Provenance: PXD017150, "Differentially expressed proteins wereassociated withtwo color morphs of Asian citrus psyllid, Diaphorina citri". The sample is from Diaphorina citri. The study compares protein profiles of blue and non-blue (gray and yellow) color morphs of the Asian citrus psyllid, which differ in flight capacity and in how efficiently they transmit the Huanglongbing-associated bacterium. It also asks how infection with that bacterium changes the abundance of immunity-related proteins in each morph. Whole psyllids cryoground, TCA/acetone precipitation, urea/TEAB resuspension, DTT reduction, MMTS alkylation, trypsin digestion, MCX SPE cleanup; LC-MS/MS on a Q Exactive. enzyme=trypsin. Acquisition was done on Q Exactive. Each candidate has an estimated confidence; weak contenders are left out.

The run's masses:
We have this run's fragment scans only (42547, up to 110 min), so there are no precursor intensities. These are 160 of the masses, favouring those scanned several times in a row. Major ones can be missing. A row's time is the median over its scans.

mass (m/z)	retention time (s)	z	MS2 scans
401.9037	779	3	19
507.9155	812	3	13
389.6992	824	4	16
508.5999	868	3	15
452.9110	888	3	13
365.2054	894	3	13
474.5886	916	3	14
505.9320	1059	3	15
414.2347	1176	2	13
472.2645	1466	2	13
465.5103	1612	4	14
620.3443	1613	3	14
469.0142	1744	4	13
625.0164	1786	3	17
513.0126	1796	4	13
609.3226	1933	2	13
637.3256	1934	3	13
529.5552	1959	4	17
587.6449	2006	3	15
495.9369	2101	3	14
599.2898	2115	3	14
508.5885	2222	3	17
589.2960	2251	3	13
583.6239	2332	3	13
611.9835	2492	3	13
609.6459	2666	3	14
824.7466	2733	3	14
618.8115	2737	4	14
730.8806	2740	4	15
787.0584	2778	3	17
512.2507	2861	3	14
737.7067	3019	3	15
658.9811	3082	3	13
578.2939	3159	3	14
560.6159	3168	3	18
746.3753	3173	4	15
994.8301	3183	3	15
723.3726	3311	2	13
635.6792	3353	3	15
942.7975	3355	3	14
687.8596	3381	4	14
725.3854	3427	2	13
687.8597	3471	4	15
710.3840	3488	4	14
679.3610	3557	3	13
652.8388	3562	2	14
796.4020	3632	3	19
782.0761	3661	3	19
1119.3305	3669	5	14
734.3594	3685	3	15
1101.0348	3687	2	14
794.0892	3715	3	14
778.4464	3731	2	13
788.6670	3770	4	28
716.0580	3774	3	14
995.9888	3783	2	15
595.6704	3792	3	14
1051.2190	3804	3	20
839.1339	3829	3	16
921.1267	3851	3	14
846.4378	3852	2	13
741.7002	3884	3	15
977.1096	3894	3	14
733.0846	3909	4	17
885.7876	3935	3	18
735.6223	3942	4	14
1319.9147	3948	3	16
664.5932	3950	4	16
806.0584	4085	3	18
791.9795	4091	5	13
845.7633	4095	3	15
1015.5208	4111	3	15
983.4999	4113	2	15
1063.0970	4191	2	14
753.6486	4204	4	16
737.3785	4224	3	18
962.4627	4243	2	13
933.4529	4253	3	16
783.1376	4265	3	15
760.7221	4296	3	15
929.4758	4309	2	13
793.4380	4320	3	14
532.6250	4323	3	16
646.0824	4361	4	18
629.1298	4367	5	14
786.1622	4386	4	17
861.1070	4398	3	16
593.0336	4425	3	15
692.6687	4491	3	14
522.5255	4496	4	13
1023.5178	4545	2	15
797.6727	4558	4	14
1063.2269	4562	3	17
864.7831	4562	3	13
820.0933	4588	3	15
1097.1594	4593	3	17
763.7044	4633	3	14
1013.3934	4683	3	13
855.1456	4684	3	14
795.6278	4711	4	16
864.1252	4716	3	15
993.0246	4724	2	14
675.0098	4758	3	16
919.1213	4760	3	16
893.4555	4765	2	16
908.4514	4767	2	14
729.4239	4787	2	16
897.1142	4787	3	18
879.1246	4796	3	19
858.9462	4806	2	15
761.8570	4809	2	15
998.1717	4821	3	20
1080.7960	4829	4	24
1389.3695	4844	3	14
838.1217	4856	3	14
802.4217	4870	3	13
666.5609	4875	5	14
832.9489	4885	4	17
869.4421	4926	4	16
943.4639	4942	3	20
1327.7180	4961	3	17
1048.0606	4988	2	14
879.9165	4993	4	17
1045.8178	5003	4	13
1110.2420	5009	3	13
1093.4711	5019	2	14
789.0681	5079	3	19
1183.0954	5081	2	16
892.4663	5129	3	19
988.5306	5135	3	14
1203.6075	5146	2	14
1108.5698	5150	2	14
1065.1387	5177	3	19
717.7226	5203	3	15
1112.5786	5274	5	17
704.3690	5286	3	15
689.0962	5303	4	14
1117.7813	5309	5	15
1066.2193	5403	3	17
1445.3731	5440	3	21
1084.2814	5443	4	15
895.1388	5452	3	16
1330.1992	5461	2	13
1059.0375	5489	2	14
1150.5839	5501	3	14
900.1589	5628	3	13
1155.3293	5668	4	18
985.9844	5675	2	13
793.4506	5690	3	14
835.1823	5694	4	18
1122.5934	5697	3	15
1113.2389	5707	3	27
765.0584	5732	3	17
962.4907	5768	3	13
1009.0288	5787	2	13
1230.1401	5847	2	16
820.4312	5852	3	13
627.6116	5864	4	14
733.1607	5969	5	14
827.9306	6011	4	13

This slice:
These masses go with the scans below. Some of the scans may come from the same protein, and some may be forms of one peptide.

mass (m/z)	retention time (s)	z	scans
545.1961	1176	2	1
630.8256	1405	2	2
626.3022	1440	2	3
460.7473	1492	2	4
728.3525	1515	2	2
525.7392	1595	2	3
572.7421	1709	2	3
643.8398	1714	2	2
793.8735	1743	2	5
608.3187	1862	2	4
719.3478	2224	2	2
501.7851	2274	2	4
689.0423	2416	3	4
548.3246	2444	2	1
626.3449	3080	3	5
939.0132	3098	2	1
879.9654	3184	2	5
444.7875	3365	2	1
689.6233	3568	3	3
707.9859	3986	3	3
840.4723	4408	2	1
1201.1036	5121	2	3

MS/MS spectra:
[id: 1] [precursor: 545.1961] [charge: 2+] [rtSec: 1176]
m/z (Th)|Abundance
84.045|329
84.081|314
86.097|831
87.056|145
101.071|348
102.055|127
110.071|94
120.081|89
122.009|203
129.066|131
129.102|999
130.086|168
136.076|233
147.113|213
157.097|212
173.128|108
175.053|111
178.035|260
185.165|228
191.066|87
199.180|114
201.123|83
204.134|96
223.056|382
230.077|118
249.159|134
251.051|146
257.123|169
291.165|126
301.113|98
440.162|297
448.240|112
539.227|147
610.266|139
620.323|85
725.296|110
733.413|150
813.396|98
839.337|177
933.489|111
Peak annotations:
129.102 → y1-H2O
223.056 → a2
84.081 → Imm-K-NH3
440.162 → y4
147.113 → y1
122.009 → a1
839.337 → y8
130.086 → y1-NH3
539.227 → y5
251.051 → b2
87.056 → Imm-N
610.266 → y6
291.165 → y3
725.296 → y7
301.113 → internal-NDA
204.134 → y2
Candidates, best first:
1) C[Methylthio]TNDAVC[Methylthio]SGK | 0.99
Protein: lysozyme (LOC113467831, A0A3Q0IZD8)

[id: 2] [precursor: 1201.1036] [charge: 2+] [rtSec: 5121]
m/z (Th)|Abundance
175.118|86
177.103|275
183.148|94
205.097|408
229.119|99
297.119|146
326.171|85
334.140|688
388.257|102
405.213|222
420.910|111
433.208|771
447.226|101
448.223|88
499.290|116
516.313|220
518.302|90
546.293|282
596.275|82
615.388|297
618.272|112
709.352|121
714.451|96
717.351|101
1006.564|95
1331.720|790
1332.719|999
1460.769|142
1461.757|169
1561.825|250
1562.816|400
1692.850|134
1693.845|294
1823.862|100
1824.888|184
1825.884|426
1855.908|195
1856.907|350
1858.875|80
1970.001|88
Peak annotations:
1332.719 → y11 M+1
1331.720 → y11
433.208 → b4
334.140 → b3
205.097 → b2
1562.816 → y13 M+1
1856.907 → y15 M+1
615.388 → y5
546.293 → b5
177.103 → a2
1561.825 → y13
405.213 → a4
516.313 → y4
1855.908 → y15
1460.769 → y12
1692.850 → y14
709.352 → b6
499.290 → y4-NH3
618.272 → internal-PIDEY
388.257 → y3
229.119 → internal-EV
714.451 → y6
1006.564 → y8
326.171 → internal-PID
Candidates, best first:
1) GFEVIYMTEPIDEYVVQQLK | 0.99
Protein: Heat shock protein 83-like (LOC103510738, A0A3Q0IW92)

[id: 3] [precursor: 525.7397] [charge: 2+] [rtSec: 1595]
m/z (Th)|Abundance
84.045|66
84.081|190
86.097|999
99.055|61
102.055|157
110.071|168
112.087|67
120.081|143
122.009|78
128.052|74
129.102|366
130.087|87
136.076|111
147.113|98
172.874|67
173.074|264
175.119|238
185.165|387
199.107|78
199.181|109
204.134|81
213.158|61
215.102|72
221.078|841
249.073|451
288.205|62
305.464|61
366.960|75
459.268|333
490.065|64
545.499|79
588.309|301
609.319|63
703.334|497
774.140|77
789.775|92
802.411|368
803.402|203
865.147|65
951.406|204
Peak annotations:
86.097 → Imm-L/I
221.078 → a2
703.334 → y6
249.073 → b2
802.411 → y7
459.268 → y4
588.309 → y5
175.119 → y1
951.406 → y8
102.055 → Imm-E
215.102 → internal-VD
112.087 → Imm-R-NH3
84.045 → Imm-E-H2O
288.205 → y2
Candidates, best first:
1) VC[Methylthio]VDEGNLR | 0.99
Protein: dihydropyrimidinase (LOC103509550, A0A1S3D1S6)

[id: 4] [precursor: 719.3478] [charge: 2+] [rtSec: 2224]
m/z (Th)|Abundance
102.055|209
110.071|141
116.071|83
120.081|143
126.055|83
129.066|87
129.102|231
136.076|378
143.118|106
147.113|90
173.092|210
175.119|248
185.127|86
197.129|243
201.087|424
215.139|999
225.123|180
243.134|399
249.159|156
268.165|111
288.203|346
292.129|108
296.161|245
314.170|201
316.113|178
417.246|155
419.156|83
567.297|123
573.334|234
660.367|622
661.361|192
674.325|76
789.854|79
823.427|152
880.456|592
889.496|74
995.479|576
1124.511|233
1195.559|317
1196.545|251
Peak annotations:
215.139 → a2
660.367 → y6
880.456 → y8
995.479 → y9
201.087 → internal-AE
243.134 → b2
136.076 → Imm-Y
288.203 → y2
1195.559 → y11
175.119 → y1
296.161 → b3-H2O
573.334 → y5
1124.511 → y10
173.092 → internal-AE-CO
102.055 → a1
314.170 → b3
225.123 → b2-H2O
316.113 → internal-AED
417.246 → y3
823.427 → y7
185.127 → internal-LA
Candidates, best first:
1) ELAEDGYSGVEIR | 0.99
Protein: 40S ribosomal protein S3 (Q0PWV7)

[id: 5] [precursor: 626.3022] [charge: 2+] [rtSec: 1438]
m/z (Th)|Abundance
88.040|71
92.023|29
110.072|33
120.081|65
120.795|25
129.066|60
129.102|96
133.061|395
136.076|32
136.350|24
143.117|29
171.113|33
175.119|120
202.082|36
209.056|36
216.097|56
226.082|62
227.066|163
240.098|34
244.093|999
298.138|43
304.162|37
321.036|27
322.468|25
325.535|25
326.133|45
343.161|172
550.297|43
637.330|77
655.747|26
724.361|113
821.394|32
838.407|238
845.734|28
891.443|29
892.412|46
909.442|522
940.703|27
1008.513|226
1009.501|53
Peak annotations:
244.093 → b2
909.442 → y8
838.407 → y7
1008.513 → y9
343.161 → b3
227.066 → b2-NH3
175.119 → y1
724.361 → y6
637.330 → y5
88.040 → a1
120.081 → Imm-F
226.082 → b2-H2O
216.097 → a2
892.412 → y8-NH3
326.133 → b3-NH3
550.297 → y4
304.162 → y2
202.082 → internal-NS
171.113 → internal-VA
143.117 → internal-VA-CO
Candidates, best first:
1) DQVANSSFVER | 0.99
Protein: Heat shock protein 83-like (LOC103510738, A0A3Q0IW92)

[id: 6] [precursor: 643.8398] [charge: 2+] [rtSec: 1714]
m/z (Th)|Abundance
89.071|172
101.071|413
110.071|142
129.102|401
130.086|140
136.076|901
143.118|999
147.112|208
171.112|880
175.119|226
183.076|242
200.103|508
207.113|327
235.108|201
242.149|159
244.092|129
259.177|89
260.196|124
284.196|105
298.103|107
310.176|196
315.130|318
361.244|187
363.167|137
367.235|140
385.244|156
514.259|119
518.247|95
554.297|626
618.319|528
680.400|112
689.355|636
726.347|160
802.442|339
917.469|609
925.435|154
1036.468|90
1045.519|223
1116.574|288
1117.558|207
Peak annotations:
143.118 → a2
171.112 → b2
689.355 → y6
917.469 → y8
618.319 → y5
200.103 → internal-AQ
101.071 → Imm-Q
802.442 → y7
315.130 → internal-AQD
1116.574 → y10
175.119 → y1
1045.519 → y9
242.149 → b3
244.092 → internal-QD
514.259 → y4-NH3
Candidates, best first:
1) AVAQDLASENIR | 0.99
Protein: Uncharacterized protein LOC103509790 (LOC103509790, A0A3Q0IZ36)
Probably mixed in: YAQAQGDPFYK/2 at m/z 644.30, with y1 147.112, b2 235.108, y2 310.176, b3 363.167, y4 554.297, y6 726.347, y8 925.435

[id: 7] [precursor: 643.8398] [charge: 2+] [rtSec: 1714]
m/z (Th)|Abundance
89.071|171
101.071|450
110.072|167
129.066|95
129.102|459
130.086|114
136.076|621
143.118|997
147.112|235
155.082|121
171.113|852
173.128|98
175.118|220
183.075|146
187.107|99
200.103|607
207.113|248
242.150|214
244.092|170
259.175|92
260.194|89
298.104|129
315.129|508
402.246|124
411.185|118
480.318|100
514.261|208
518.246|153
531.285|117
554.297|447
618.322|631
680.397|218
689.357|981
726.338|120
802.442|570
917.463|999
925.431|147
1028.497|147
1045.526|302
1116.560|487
Same precursor as scan 6 and at about the same time. The peaks in common include that scan's b3, y1, y5, y6, y7, y8, y9 and y10.
Peak annotations:
917.463 → y8
143.118 → a2
689.357 → y6
171.113 → b2
618.322 → y5
200.103 → internal-AQ
802.442 → y7
315.129 → internal-AQD
1116.560 → y10
101.071 → Imm-Q
1045.526 → y9
175.118 → y1
242.150 → b3
514.261 → y4-NH3
244.092 → internal-QD
1028.497 → y9-NH3
402.246 → y3
531.285 → y4
Candidates, best first:
1) AVAQDLASENIR | 0.99
Protein: Uncharacterized protein LOC103509790 (LOC103509790, A0A3Q0IZ36)

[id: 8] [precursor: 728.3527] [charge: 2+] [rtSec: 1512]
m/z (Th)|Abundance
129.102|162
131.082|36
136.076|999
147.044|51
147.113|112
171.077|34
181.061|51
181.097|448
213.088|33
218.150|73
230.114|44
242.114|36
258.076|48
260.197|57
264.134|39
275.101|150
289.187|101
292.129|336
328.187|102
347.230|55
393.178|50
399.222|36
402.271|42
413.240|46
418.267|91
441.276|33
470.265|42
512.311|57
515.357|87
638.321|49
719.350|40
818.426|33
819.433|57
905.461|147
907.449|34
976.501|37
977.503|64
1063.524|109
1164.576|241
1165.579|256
Peak annotations:
136.076 → Imm-Y
292.129 → b2
1165.579 → y12 M+1
1164.576 → y12
129.102 → y1-H2O
275.101 → b2-NH3
905.461 → y9
147.113 → y1
1063.524 → y11
418.267 → y4
260.197 → y2
347.230 → y3
393.178 → b3
230.114 → internal-QT
719.350 → prec-H2O^2
264.134 → a2
976.501 → y10
818.426 → y8
Candidates, best first:
1) YQTSASGDEVASLK | 0.99
Protein: Heat shock protein 83-like (LOC103510738, A0A3Q0IW92)

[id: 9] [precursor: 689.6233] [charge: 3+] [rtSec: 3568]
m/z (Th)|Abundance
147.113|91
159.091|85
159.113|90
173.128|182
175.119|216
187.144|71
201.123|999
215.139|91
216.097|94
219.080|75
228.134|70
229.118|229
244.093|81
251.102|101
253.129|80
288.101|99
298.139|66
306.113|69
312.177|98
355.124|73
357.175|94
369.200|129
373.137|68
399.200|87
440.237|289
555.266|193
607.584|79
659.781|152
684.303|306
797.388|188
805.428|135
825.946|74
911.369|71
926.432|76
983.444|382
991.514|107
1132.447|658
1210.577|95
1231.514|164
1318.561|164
Peak annotations:
201.123 → a2
1132.447 → y10
983.444 → y9
684.303 → y6
440.237 → y4
229.118 → b2
175.119 → y1
555.266 → y5
797.388 → y7
1231.514 → y11
1318.561 → y12
659.781 → y12^2
369.200 → y3
288.101 → internal-SSM-H2O
312.177 → y2
357.175 → b3
216.097 → internal-QS
399.200 → y7^2
244.093 → internal-DAG
926.432 → y8
219.080 → internal-SM
911.369 → y17-NH3^2
306.113 → internal-SSM
373.137 → internal-EDAG
Candidates, best first:
1) DLQSSSMSVC[Methylthio]GEIEDAGHR | 0.99
Protein: dihydropyrimidinase (LOC103509550, A0A1S3D1S6)

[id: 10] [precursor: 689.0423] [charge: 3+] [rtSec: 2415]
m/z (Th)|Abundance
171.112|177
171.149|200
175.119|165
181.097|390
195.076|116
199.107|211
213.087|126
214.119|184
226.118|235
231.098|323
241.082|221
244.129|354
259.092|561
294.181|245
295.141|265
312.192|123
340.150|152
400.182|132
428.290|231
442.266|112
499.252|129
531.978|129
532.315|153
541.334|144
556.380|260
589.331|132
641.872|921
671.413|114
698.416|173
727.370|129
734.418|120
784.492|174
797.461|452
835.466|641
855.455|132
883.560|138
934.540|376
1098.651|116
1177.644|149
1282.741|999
Peak annotations:
1282.741 → y12
641.872 → y12^2
259.092 → b2
797.461 → y15^2
181.097 → internal-PT-H2O
244.129 → internal-DK
231.098 → a2
556.380 → y5
294.181 → internal-PTI-H2O
428.290 → y4
241.082 → b2-H2O
199.107 → internal-PT
214.119 → internal-VN
171.112 → internal-PT-CO
784.492 → y7
698.416 → y13^2
340.150 → b3-H2O
883.560 → y8
400.182 → internal-PSSQ
499.252 → internal-PSSQV
312.192 → internal-PTI
1098.651 → y10
671.413 → y6
Candidates, best first:
1) EEVNPTIPSSQVLDKPLAK | 0.99
Protein: 40S ribosomal protein S3 (Q0PWV7)

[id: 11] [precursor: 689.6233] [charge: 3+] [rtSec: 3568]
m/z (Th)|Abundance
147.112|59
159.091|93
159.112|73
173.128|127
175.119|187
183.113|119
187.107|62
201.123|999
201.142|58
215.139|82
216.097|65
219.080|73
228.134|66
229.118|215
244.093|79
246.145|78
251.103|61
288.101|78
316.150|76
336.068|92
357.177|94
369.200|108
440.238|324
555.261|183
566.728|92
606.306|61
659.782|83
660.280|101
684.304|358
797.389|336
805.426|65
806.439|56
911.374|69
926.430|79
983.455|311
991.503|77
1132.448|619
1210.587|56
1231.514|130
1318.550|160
The same precursor as scan 9 and at about the same time. Recurring here: scan 9's y6, y7, y8, y9, y10, y11, y12 and y12^2.
Peak annotations:
201.123 → a2
1132.448 → y10
684.304 → y6
797.389 → y7
440.238 → y4
983.455 → y9
229.118 → b2
175.119 → y1
555.261 → y5
1318.550 → y12
1231.514 → y11
369.200 → y3
660.280 → y12^2 M+1
357.177 → b3
336.068 → internal-C[Methylthio]GE
566.728 → y10^2
659.782 → y12^2
926.430 → y8
244.093 → internal-DAG
159.112 → internal-SV-CO
219.080 → internal-SM
911.374 → y17-NH3^2
216.097 → internal-QS
187.107 → internal-SV
Candidates, best first:
1) DLQSSSMSVC[Methylthio]GEIEDAGHR | 0.99
Protein: dihydropyrimidinase (LOC103509550, A0A1S3D1S6)

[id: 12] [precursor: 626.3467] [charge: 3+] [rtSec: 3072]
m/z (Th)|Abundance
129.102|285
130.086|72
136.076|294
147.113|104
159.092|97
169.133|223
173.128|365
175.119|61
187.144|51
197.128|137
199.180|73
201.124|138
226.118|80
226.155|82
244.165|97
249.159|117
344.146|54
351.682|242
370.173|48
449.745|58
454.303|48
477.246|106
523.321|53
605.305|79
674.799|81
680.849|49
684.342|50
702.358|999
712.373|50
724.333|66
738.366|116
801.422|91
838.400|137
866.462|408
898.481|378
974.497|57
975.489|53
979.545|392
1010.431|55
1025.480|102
Peak annotations:
702.358 → y6
866.462 → b8
979.545 → b9
898.481 → y8
173.128 → internal-VT-CO
129.102 → y1-H2O
351.682 → y6^2
169.133 → internal-PV-CO
201.124 → internal-VT
197.128 → internal-PV
477.246 → y4
147.113 → y1
159.092 → Imm-W
801.422 → y7
226.155 → b2
226.118 → internal-PQ
605.305 → y5
130.086 → y1-NH3
449.745 → y8^2
344.146 → internal-IDD
523.321 → b5
684.342 → y6-H2O
370.173 → internal-PQGS
Candidates, best first:
1) KPPVTIDDLPVPQGSWK | 0.99
Protein: Uncharacterized protein LOC103524184 (LOC103524184, A0A1S3DT23)

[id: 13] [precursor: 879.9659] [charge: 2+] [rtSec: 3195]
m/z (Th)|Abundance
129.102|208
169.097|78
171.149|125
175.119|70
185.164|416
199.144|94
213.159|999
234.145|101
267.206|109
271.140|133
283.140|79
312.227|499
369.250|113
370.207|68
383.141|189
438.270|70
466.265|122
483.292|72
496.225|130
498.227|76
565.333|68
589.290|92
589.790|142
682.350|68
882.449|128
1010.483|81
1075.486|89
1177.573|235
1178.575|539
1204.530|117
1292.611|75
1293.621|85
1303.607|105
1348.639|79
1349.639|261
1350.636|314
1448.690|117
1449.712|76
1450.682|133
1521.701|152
Peak annotations:
213.159 → b2
312.227 → b3
185.164 → a2
1177.573 → y11
129.102 → y1-H2O
383.141 → y3
271.140 → internal-VGN
496.225 → y4
171.149 → internal-VV-CO
369.250 → internal-LVVG
234.145 → y2
199.144 → internal-VV
589.290 → y11^2
283.140 → internal-NPA
1348.639 → y13
169.097 → internal-PA
565.333 → b6-NH3
370.207 → internal-VVGN
Candidates, best first:
1) VLVVGNPANTNALIC[Methylthio]SK | 0.90
Protein: Uncharacterized protein LOC113467487 (LOC113467487, A0A3Q0ITA3)

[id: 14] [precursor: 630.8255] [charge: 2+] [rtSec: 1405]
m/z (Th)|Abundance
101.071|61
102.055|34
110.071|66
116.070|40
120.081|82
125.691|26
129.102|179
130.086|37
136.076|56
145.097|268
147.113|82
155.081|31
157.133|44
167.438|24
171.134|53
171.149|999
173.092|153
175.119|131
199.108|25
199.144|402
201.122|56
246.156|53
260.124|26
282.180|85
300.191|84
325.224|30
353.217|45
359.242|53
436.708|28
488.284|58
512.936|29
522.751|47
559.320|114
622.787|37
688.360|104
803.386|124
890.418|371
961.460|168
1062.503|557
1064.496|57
Peak annotations:
171.149 → a2
1062.503 → y10
199.144 → b2
890.418 → y8
145.097 → internal-TA-CO
961.460 → y9
173.092 → internal-TA
175.119 → y1
803.386 → y7
559.320 → y5
688.360 → y6
282.180 → b3-H2O
300.191 → b3
488.284 → y4
201.122 → internal-VT
359.242 → y3
246.156 → y2
522.751 → y10-H2O^2
353.217 → b4-H2O
102.055 → Imm-E
155.081 → internal-TA-H2O
436.708 → y8-H2O^2
260.124 → internal-TAS
Candidates, best first:
1) VVTASDEAELAR | 0.99
Protein: Eukaryotic translation initiation factor 2 subunit 1 (LOC103513682, A0A3Q0J7D1)

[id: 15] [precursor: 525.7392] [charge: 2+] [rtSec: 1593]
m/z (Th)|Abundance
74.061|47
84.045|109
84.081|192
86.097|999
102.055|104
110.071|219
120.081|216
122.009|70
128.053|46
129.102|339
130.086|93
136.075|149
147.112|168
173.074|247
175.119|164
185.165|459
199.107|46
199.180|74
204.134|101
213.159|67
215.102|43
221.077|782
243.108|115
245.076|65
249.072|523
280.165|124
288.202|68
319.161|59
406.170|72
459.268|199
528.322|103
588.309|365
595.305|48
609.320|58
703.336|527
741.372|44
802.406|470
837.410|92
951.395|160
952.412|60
Same precursor as scan 3 and at about the same time. Shared peaks include that scan's b2, y1, y2, y4, y5, y6, y7 and y8.
Peak annotations:
86.097 → Imm-L/I
221.077 → a2
703.336 → y6
249.072 → b2
802.406 → y7
588.309 → y5
459.268 → y4
175.119 → y1
951.395 → y8
84.045 → Imm-E-H2O
102.055 → Imm-E
288.202 → y2
245.076 → internal-DE
215.102 → internal-VD
Candidates, best first:
1) VC[Methylthio]VDEGNLR | 0.99
Protein: dihydropyrimidinase (LOC103509550, A0A1S3D1S6)

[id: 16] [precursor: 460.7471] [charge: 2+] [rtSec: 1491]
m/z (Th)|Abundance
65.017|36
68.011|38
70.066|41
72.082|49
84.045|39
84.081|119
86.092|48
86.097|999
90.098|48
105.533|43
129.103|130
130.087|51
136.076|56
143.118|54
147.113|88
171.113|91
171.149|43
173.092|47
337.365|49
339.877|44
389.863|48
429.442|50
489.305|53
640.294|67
Peak annotations: none made
Candidates, best first: no reliable match

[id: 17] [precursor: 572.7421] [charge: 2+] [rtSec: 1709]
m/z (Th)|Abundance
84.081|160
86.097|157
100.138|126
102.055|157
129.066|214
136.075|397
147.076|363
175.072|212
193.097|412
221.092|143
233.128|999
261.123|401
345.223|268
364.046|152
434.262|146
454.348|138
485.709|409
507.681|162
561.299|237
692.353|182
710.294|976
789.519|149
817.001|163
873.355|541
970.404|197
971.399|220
Peak annotations:
136.075 → Imm-Y
345.223 → y3
86.097 → Imm-L/I
Candidates, best first:
1) QC[Methylthio]PC[Methylthio]YLAVR | 0.60
Protein: [histone H3]-lysine(27) N-trimethyltransferase (LOC103523265, A0A1S3DR78), if the peptide is right

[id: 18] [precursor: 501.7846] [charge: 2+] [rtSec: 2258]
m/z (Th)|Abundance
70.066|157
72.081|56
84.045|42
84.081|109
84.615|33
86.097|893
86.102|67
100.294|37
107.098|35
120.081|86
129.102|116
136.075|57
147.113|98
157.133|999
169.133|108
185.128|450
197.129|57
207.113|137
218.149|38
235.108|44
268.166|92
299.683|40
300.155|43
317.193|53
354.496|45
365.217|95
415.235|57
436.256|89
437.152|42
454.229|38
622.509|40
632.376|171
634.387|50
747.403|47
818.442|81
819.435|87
Peak annotations: none made
Candidates, best first: no peptide assigned

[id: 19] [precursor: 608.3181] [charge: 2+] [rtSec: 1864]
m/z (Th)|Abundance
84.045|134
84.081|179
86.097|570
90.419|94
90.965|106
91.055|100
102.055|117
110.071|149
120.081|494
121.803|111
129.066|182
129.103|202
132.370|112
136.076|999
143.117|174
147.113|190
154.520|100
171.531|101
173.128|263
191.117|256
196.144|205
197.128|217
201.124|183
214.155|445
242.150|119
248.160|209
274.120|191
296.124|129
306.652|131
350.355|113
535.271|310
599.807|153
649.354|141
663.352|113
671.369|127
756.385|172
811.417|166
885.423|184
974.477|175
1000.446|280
Peak annotations:
136.076 → Imm-Y
86.097 → Imm-L/I
214.155 → a2
535.271 → y5
248.160 → y2
129.103 → y1-H2O
147.113 → y1
84.081 → Imm-K-NH3
974.477 → y8
811.417 → y7
599.807 → prec-NH3^2
84.045 → Imm-E-H2O
242.150 → b2
102.055 → Imm-E
663.352 → b5-H2O
Candidates, best first:
1) QIYYITGETK | 0.99
Protein: Heat shock protein 83-like (LOC103510738, A0A3Q0IW92)

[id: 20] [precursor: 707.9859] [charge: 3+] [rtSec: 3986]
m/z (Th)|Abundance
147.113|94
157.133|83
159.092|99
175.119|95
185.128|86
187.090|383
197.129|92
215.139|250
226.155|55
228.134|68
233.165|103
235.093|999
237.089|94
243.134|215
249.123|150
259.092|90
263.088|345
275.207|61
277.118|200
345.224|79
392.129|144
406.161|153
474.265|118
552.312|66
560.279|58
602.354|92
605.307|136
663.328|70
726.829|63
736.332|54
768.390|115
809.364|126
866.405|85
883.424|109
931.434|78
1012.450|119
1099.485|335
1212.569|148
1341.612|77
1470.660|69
Peak annotations:
235.093 → a2
263.088 → b2
1099.485 → y9
215.139 → internal-LE-CO
243.134 → internal-LE
277.118 → internal-FE
406.161 → internal-FEE
249.123 → internal-FE-CO
1212.569 → y10
392.129 → b3
809.364 → y13^2
1012.450 → y8
768.390 → y6
883.424 → y7
147.113 → y1
259.092 → internal-EE
1341.612 → y11
1470.660 → y12
552.312 → y4
726.829 → y12-H2O^2
275.207 → y2
Candidates, best first:
1) C[Methylthio]LELFEELSEDSENYKK | 0.99
Protein: Heat shock protein 83-like (LOC103510738, A0A3Q0IW92)

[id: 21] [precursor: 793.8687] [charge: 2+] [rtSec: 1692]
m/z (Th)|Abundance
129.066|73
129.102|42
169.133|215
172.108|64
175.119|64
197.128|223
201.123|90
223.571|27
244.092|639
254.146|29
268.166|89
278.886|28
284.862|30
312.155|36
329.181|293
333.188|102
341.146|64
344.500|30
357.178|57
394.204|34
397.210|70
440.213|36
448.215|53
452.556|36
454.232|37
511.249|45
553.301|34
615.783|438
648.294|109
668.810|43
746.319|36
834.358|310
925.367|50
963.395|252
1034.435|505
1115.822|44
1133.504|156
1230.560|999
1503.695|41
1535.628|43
Peak annotations:
1230.560 → y12
244.092 → b3
1034.435 → y10
615.783 → y12^2
834.358 → y8
329.181 → a4
963.395 → y9
197.128 → internal-PV
169.133 → internal-PV-CO
1133.504 → y11
648.294 → y6
333.188 → y3
268.166 → internal-PVA
129.066 → b2
397.210 → internal-PVAE
175.119 → y1
357.178 → b4
448.215 → y4
454.232 → b5
553.301 → b6
Candidates, best first:
1) AGDIPVAEGEAEDASR | 0.99
Protein: Heat shock protein 83-like (LOC103510738, A0A3Q0IW92)

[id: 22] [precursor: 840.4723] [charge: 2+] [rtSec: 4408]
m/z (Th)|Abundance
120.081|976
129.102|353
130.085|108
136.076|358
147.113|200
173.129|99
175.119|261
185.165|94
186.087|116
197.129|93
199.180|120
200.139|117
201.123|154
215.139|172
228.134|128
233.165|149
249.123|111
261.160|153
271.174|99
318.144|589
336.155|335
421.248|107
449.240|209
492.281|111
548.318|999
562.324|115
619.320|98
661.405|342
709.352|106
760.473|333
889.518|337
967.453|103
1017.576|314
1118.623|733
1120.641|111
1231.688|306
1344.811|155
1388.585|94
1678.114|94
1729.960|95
Peak annotations:
548.318 → y4
120.081 → Imm-F
1118.623 → y9
318.144 → b3-H2O
136.076 → Imm-Y
661.405 → y5
889.518 → y7
336.155 → b3
760.473 → y6
1017.576 → y8
175.119 → y1
449.240 → b4
215.139 → internal-LT
261.160 → internal-FL
233.165 → internal-FL-CO
562.324 → b5
249.123 → internal-TF
421.248 → a4
271.174 → y2-NH3
197.129 → internal-LT-H2O
Candidates, best first:
1) STFLLTQEVLPYIR | 0.99
Protein: Uncharacterized protein LOC103509790 (LOC103509790, A0A3Q0IZ36)

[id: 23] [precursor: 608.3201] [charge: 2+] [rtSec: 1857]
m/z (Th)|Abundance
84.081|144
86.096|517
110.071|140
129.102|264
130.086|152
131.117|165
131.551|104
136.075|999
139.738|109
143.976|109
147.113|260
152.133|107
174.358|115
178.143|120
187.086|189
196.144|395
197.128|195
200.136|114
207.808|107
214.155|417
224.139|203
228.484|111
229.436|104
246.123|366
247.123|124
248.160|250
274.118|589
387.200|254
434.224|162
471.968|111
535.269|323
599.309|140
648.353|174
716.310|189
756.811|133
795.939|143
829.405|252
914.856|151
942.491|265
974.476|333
Same precursor as scan 19 and at about the same time. Recurring here: that scan's y1, y2, y5 and y8.
Peak annotations:
136.075 → Imm-Y
86.096 → Imm-L/I
214.155 → a2
974.476 → y8
535.269 → y5
129.102 → y1-H2O
147.113 → y1
387.200 → b3-H2O
248.160 → y2
224.139 → b2-H2O
648.353 → y6
434.224 → y4
130.086 → y1-NH3
84.081 → Imm-K-NH3
599.309 → prec-H2O^2
Candidates, best first:
1) QIYYITGETK | 0.99
Protein: Heat shock protein 83-like (LOC103510738, A0A3Q0IW92)

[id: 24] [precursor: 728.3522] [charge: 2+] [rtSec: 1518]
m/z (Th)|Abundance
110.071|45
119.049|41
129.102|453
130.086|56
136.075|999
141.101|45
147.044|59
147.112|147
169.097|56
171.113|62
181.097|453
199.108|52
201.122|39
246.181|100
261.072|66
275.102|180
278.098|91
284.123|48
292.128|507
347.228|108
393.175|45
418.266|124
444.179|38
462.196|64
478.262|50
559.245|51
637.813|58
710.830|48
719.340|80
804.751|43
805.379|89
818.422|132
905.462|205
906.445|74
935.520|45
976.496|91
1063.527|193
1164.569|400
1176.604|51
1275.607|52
Same precursor as scan 8 and at about the same time. Recurring here: scan 8's y1, y3, y4, y8, y9, y10, y11 and y12.
Peak annotations:
136.075 → Imm-Y
292.128 → b2
129.102 → y1-H2O
1164.569 → y12
905.462 → y9
1063.527 → y11
275.102 → b2-NH3
147.112 → y1
818.422 → y8
418.266 → y4
347.228 → y3
976.496 → y10
719.340 → prec-H2O^2
462.196 → b4-H2O
171.113 → internal-VA
637.813 → y13-H2O^2
130.086 → y1-NH3
1275.607 → y13-NH3
393.175 → b3
201.122 → internal-SL
Candidates, best first:
1) YQTSASGDEVASLK | 0.99
Protein: Heat shock protein 83-like (LOC103510738, A0A3Q0IW92)

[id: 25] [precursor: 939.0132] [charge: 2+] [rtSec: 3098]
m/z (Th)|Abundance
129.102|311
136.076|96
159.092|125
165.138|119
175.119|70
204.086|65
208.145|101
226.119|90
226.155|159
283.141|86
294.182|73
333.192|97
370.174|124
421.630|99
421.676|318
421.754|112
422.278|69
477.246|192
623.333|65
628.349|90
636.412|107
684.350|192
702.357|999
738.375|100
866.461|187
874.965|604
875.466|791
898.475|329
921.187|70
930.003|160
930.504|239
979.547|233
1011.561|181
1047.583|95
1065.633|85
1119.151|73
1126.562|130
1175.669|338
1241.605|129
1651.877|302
The same neutral mass as scan 12, in a different charge state and at about the same time. Recurring here: scan 12's b2, b8, b9, y4, y6 and y8.
Peak annotations:
702.357 → y6
875.466 → y16^2 M+1
874.965 → y16^2
1175.669 → b11
898.475 → y8
129.102 → y1-H2O
1651.877 → y15
930.504 → prec-NH3^2
979.547 → b9
477.246 → y4
684.350 → y6-H2O
866.461 → b8
1011.561 → y9
930.003 → prec-H2O^2
226.155 → b2
1241.605 → y11
159.092 → Imm-W
370.174 → internal-PQGS
636.412 → b6
208.145 → b2-H2O
333.192 → y2
226.119 → internal-PQ
628.349 → b12-NH3^2
283.141 → internal-PQG
294.182 → internal-PPV
422.278 → b4
Candidates, best first:
1) KPPVTIDDLPVPQGSWK | 0.99
Protein: Uncharacterized protein LOC103524184 (LOC103524184, A0A1S3DT23)

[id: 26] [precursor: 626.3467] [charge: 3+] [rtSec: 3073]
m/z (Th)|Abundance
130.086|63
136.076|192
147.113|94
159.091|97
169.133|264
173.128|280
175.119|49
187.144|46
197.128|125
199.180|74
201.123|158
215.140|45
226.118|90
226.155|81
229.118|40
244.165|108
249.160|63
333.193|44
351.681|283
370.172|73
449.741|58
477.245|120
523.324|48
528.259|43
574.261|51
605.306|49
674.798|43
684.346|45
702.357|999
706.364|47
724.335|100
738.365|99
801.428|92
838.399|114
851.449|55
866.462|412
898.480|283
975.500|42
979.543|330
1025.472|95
Same precursor as scan 12 and at about the same time. The peaks in common include scan 12's y1, y4, y5, y6, y6^2, y7, y8 and y8^2.
Peak annotations:
702.357 → y6
866.462 → b8
979.543 → b9
898.480 → y8
351.681 → y6^2
173.128 → internal-VT-CO
169.133 → internal-PV-CO
201.123 → internal-VT
197.128 → internal-PV
477.245 → y4
159.091 → Imm-W
147.113 → y1
801.428 → y7
226.118 → internal-PQ
226.155 → b2
370.172 → internal-PQGS
130.086 → y1-NH3
449.741 → y8^2
605.306 → y5
523.324 → b5
187.144 → internal-TI-CO
215.140 → internal-TI
684.346 → y6-H2O
333.193 → y2
229.118 → internal-ID
Candidates, best first:
1) KPPVTIDDLPVPQGSWK | 0.99
Protein: Uncharacterized protein LOC103524184 (LOC103524184, A0A1S3DT23)

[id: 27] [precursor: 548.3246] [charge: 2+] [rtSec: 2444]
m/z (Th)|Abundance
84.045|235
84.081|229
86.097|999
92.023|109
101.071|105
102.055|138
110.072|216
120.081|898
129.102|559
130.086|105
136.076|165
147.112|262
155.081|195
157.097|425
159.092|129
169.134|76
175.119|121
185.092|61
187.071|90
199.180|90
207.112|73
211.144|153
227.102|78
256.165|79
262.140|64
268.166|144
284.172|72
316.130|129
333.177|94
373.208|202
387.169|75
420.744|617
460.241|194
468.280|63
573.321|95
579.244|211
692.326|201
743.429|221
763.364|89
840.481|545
Peak annotations:
86.097 → Imm-L/I
420.744 → y8^2
129.102 → a2
840.481 → y8
157.097 → b2
147.112 → y1
84.045 → Imm-E-H2O
84.081 → Imm-K-NH3
743.429 → y7
373.208 → y3
155.081 → internal-PG
460.241 → y4
268.166 → internal-PGI
102.055 → Imm-E
130.086 → y1-NH3
573.321 → y5
256.165 → b3
227.102 → internal-PE
468.280 → internal-PGILS
185.092 → internal-SP
Candidates, best first:
1) GVVPGILSPEK | 0.99
Protein: dihydropyrimidinase (LOC103509550, A0A1S3D1S6)

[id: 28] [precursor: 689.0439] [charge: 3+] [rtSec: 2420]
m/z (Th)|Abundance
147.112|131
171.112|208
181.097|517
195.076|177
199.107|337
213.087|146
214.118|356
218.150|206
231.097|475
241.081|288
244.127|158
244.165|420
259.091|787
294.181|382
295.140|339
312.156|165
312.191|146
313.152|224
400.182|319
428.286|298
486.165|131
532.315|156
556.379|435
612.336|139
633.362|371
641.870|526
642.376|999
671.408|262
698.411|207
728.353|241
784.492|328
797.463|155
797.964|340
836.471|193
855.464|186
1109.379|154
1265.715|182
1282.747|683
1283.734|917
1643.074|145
The same precursor as scan 10 and at about the same time. The peaks in common include that scan's y4, y5, y6, y7, y12, y12^2, y13^2 and y15^2.
Peak annotations:
259.091 → b2
1282.747 → y12
641.870 → y12^2
181.097 → internal-PT-H2O
231.097 → a2
556.379 → y5
294.181 → internal-PTI-H2O
633.362 → y12-NH3^2
214.118 → internal-VN
295.140 → internal-NPT-H2O
199.107 → internal-PT
784.492 → y7
400.182 → internal-PSSQ
428.286 → y4
241.081 → b2-H2O
671.408 → y6
313.152 → internal-NPT
171.112 → internal-PT-CO
698.411 → y13^2
218.150 → y2
1265.715 → y12-NH3
244.127 → internal-DK
797.463 → y15^2
312.191 → internal-PTI
612.336 → internal-PSSQVL
147.112 → y1
Candidates, best first:
1) EEVNPTIPSSQVLDKPLAK | 0.99
Protein: 40S ribosomal protein S3 (Q0PWV7)

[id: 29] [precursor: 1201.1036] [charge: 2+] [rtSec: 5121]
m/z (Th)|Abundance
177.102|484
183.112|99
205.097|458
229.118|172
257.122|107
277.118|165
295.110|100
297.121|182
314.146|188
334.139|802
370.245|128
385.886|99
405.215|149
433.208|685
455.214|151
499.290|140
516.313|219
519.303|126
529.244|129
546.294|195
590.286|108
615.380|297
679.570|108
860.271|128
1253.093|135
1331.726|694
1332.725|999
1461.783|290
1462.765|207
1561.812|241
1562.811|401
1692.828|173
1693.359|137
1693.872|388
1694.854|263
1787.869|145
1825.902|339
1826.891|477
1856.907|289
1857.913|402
Same precursor as scan 2 and at about the same time. Recurring here: that scan's b2, b3, b4, b5, y4, y5, y11 and y13.
Peak annotations:
1332.725 → y11 M+1
334.139 → b3
1331.726 → y11
433.208 → b4
177.102 → a2
205.097 → b2
1562.811 → y13 M+1
615.380 → y5
1561.812 → y13
516.313 → y4
546.294 → b5
455.214 → internal-EPID
405.215 → a4
499.290 → y4-NH3
370.245 → y3-H2O
Candidates, best first:
1) GFEVIYMTEPIDEYVVQQLK | 0.90
Protein: Heat shock protein 83-like (LOC103510738, A0A3Q0IW92)

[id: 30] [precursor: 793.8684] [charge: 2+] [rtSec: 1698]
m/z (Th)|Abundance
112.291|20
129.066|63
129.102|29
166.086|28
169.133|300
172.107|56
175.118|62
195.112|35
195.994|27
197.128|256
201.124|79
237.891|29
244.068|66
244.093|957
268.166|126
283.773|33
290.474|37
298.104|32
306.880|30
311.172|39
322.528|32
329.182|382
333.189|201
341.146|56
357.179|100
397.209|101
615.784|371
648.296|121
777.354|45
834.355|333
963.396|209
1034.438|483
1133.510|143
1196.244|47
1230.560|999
Same precursor as scan 21 and at about the same time. Recurring here: that scan's y3, y6, y8, y9, y10, y11, y12 and y12^2.
Peak annotations:
1230.560 → y12
244.093 → b3
1034.438 → y10
329.182 → a4
615.784 → y12^2
834.355 → y8
169.133 → internal-PV-CO
197.128 → internal-PV
963.396 → y9
333.189 → y3
1133.510 → y11
268.166 → internal-PVA
648.296 → y6
397.209 → internal-PVAE
357.179 → b4
129.066 → b2
175.118 → y1
Candidates, best first:
1) AGDIPVAEGEAEDASR | 0.99
Protein: Heat shock protein 83-like (LOC103510738, A0A3Q0IW92)

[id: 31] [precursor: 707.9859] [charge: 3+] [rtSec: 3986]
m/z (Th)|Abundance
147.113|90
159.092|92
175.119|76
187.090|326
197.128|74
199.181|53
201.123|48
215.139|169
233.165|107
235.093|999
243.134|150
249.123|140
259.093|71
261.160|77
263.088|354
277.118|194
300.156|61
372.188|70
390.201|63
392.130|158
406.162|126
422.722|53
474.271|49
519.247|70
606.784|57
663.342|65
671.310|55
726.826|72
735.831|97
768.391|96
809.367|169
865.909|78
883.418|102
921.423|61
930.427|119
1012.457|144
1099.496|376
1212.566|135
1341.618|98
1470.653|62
Same precursor as scan 20 and at about the same time. The peaks in common include scan 20's y6, y7, y8, y9, y10, y11, y12 and y13^2.
Peak annotations:
235.093 → a2
1099.496 → y9
263.088 → b2
277.118 → internal-FE
809.367 → y13^2
215.139 → internal-LE-CO
392.130 → b3
243.134 → internal-LE
1012.457 → y8
249.123 → internal-FE-CO
1212.566 → y10
406.162 → internal-FEE
930.427 → y15^2
233.165 → internal-LF-CO
883.418 → y7
1341.618 → y11
735.831 → y12^2
768.391 → y6
147.113 → y1
865.909 → y14^2
261.160 → internal-LF
726.826 → y12-H2O^2
259.093 → internal-EE
519.247 → internal-ELFE
372.188 → internal-ELF-H2O
663.342 → y5-H2O
390.201 → internal-ELF
1470.653 → y12
921.423 → y15-H2O^2
606.784 → y10^2
671.310 → y11^2
201.123 → internal-LS
Candidates, best first:
1) C[Methylthio]LELFEELSEDSENYKK | 0.99
Protein: Heat shock protein 83-like (LOC103510738, A0A3Q0IW92)

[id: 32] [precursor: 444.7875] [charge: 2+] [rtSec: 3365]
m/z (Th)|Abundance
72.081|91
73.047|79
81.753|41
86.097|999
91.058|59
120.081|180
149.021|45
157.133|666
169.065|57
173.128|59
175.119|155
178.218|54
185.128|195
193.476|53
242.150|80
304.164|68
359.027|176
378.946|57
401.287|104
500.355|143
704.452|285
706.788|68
Peak annotations:
86.097 → Imm-L/I
157.133 → a2
704.452 → y6
185.128 → b2
120.081 → Imm-F
175.119 → y1
500.355 → y4
401.287 → y3
72.081 → Imm-V
242.150 → b3
304.164 → internal-GFV
Candidates, best first:
1) ALGFVLLR | 0.99
Protein: Sm protein B (LOC103522692, A0A3Q0JNW0)

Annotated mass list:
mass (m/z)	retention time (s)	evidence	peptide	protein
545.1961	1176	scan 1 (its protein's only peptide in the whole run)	C[Methylthio]TNDAVC[Methylthio]SGK	lysozyme (A0A3Q0IZD8) (rests on one peptide)
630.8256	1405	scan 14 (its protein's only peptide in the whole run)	VVTASDEAELAR	Eukaryotic translation initiation factor 2 subunit 1 (A0A3Q0J7D1) (rests on one peptide)
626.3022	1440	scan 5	DQVANSSFVER	Heat shock protein 83-like (A0A3Q0IW92)
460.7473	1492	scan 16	unassigned	-
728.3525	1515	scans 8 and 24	YQTSASGDEVASLK	Heat shock protein 83-like (A0A3Q0IW92)
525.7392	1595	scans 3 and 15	VC[Methylthio]VDEGNLR	dihydropyrimidinase (A0A1S3D1S6)
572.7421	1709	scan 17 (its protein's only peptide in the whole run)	QC[Methylthio]PC[Methylthio]YLAVR (uncertain)	[histone H3]-lysine(27) N-trimethyltransferase (A0A1S3DR78), if the peptide is right (rests on one peptide)
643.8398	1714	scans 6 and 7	AVAQDLASENIR	Uncharacterized protein LOC103509790 (A0A3Q0IZ36)
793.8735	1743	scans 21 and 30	AGDIPVAEGEAEDASR	Heat shock protein 83-like (A0A3Q0IW92)
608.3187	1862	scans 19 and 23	QIYYITGETK	Heat shock protein 83-like (A0A3Q0IW92)
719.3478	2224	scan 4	ELAEDGYSGVEIR	40S ribosomal protein S3 (Q0PWV7)
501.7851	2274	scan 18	unassigned	-
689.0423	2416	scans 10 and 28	EEVNPTIPSSQVLDKPLAK	40S ribosomal protein S3 (Q0PWV7)
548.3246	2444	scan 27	GVVPGILSPEK	dihydropyrimidinase (A0A1S3D1S6)
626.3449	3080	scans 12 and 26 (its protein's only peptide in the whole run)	KPPVTIDDLPVPQGSWK	Uncharacterized protein LOC103524184 (A0A1S3DT23) (rests on one peptide)
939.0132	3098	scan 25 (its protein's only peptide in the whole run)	KPPVTIDDLPVPQGSWK	Uncharacterized protein LOC103524184 (A0A1S3DT23) (rests on one peptide)
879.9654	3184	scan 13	VLVVGNPANTNALIC[Methylthio]SK	Uncharacterized protein LOC113467487 (A0A3Q0ITA3)
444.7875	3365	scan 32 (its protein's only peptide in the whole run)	ALGFVLLR	Sm protein B (A0A3Q0JNW0) (rests on one peptide)
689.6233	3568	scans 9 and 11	DLQSSSMSVC[Methylthio]GEIEDAGHR	dihydropyrimidinase (A0A1S3D1S6)
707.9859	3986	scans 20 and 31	C[Methylthio]LELFEELSEDSENYKK	Heat shock protein 83-like (A0A3Q0IW92)
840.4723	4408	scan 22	STFLLTQEVLPYIR	Uncharacterized protein LOC103509790 (A0A3Q0IZ36)
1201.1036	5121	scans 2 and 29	GFEVIYMTEPIDEYVVQQLK	Heat shock protein 83-like (A0A3Q0IW92)

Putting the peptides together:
- Scans 2, 5, 8, 19, 20, 21, 23, 24, 29, 30 and 31: 6 peptides of Heat shock protein 83-like (LOC103510738, A0A3Q0IW92). These scans cover residues 50-66, 95-108, 120-140, 145-164 and 342-357 of its 362 residues.
- Scans 3, 9, 11, 15 and 27: 3 peptides of dihydropyrimidinase (LOC103509550, A0A1S3D1S6). These scans cover residues 378-388, 461-469 and 562-580 of its 597 residues.
- Scans 4, 10 and 28: 2 peptides of 40S ribosomal protein S3 (Q0PWV7). These scans cover residues 7-19 and 194-212 of its 220 residues.
- Scans 6, 7 and 22: 2 peptides of Uncharacterized protein LOC103509790 (LOC103509790, A0A3Q0IZ36). These scans cover residues 630-643 and 681-692 of its 959 residues.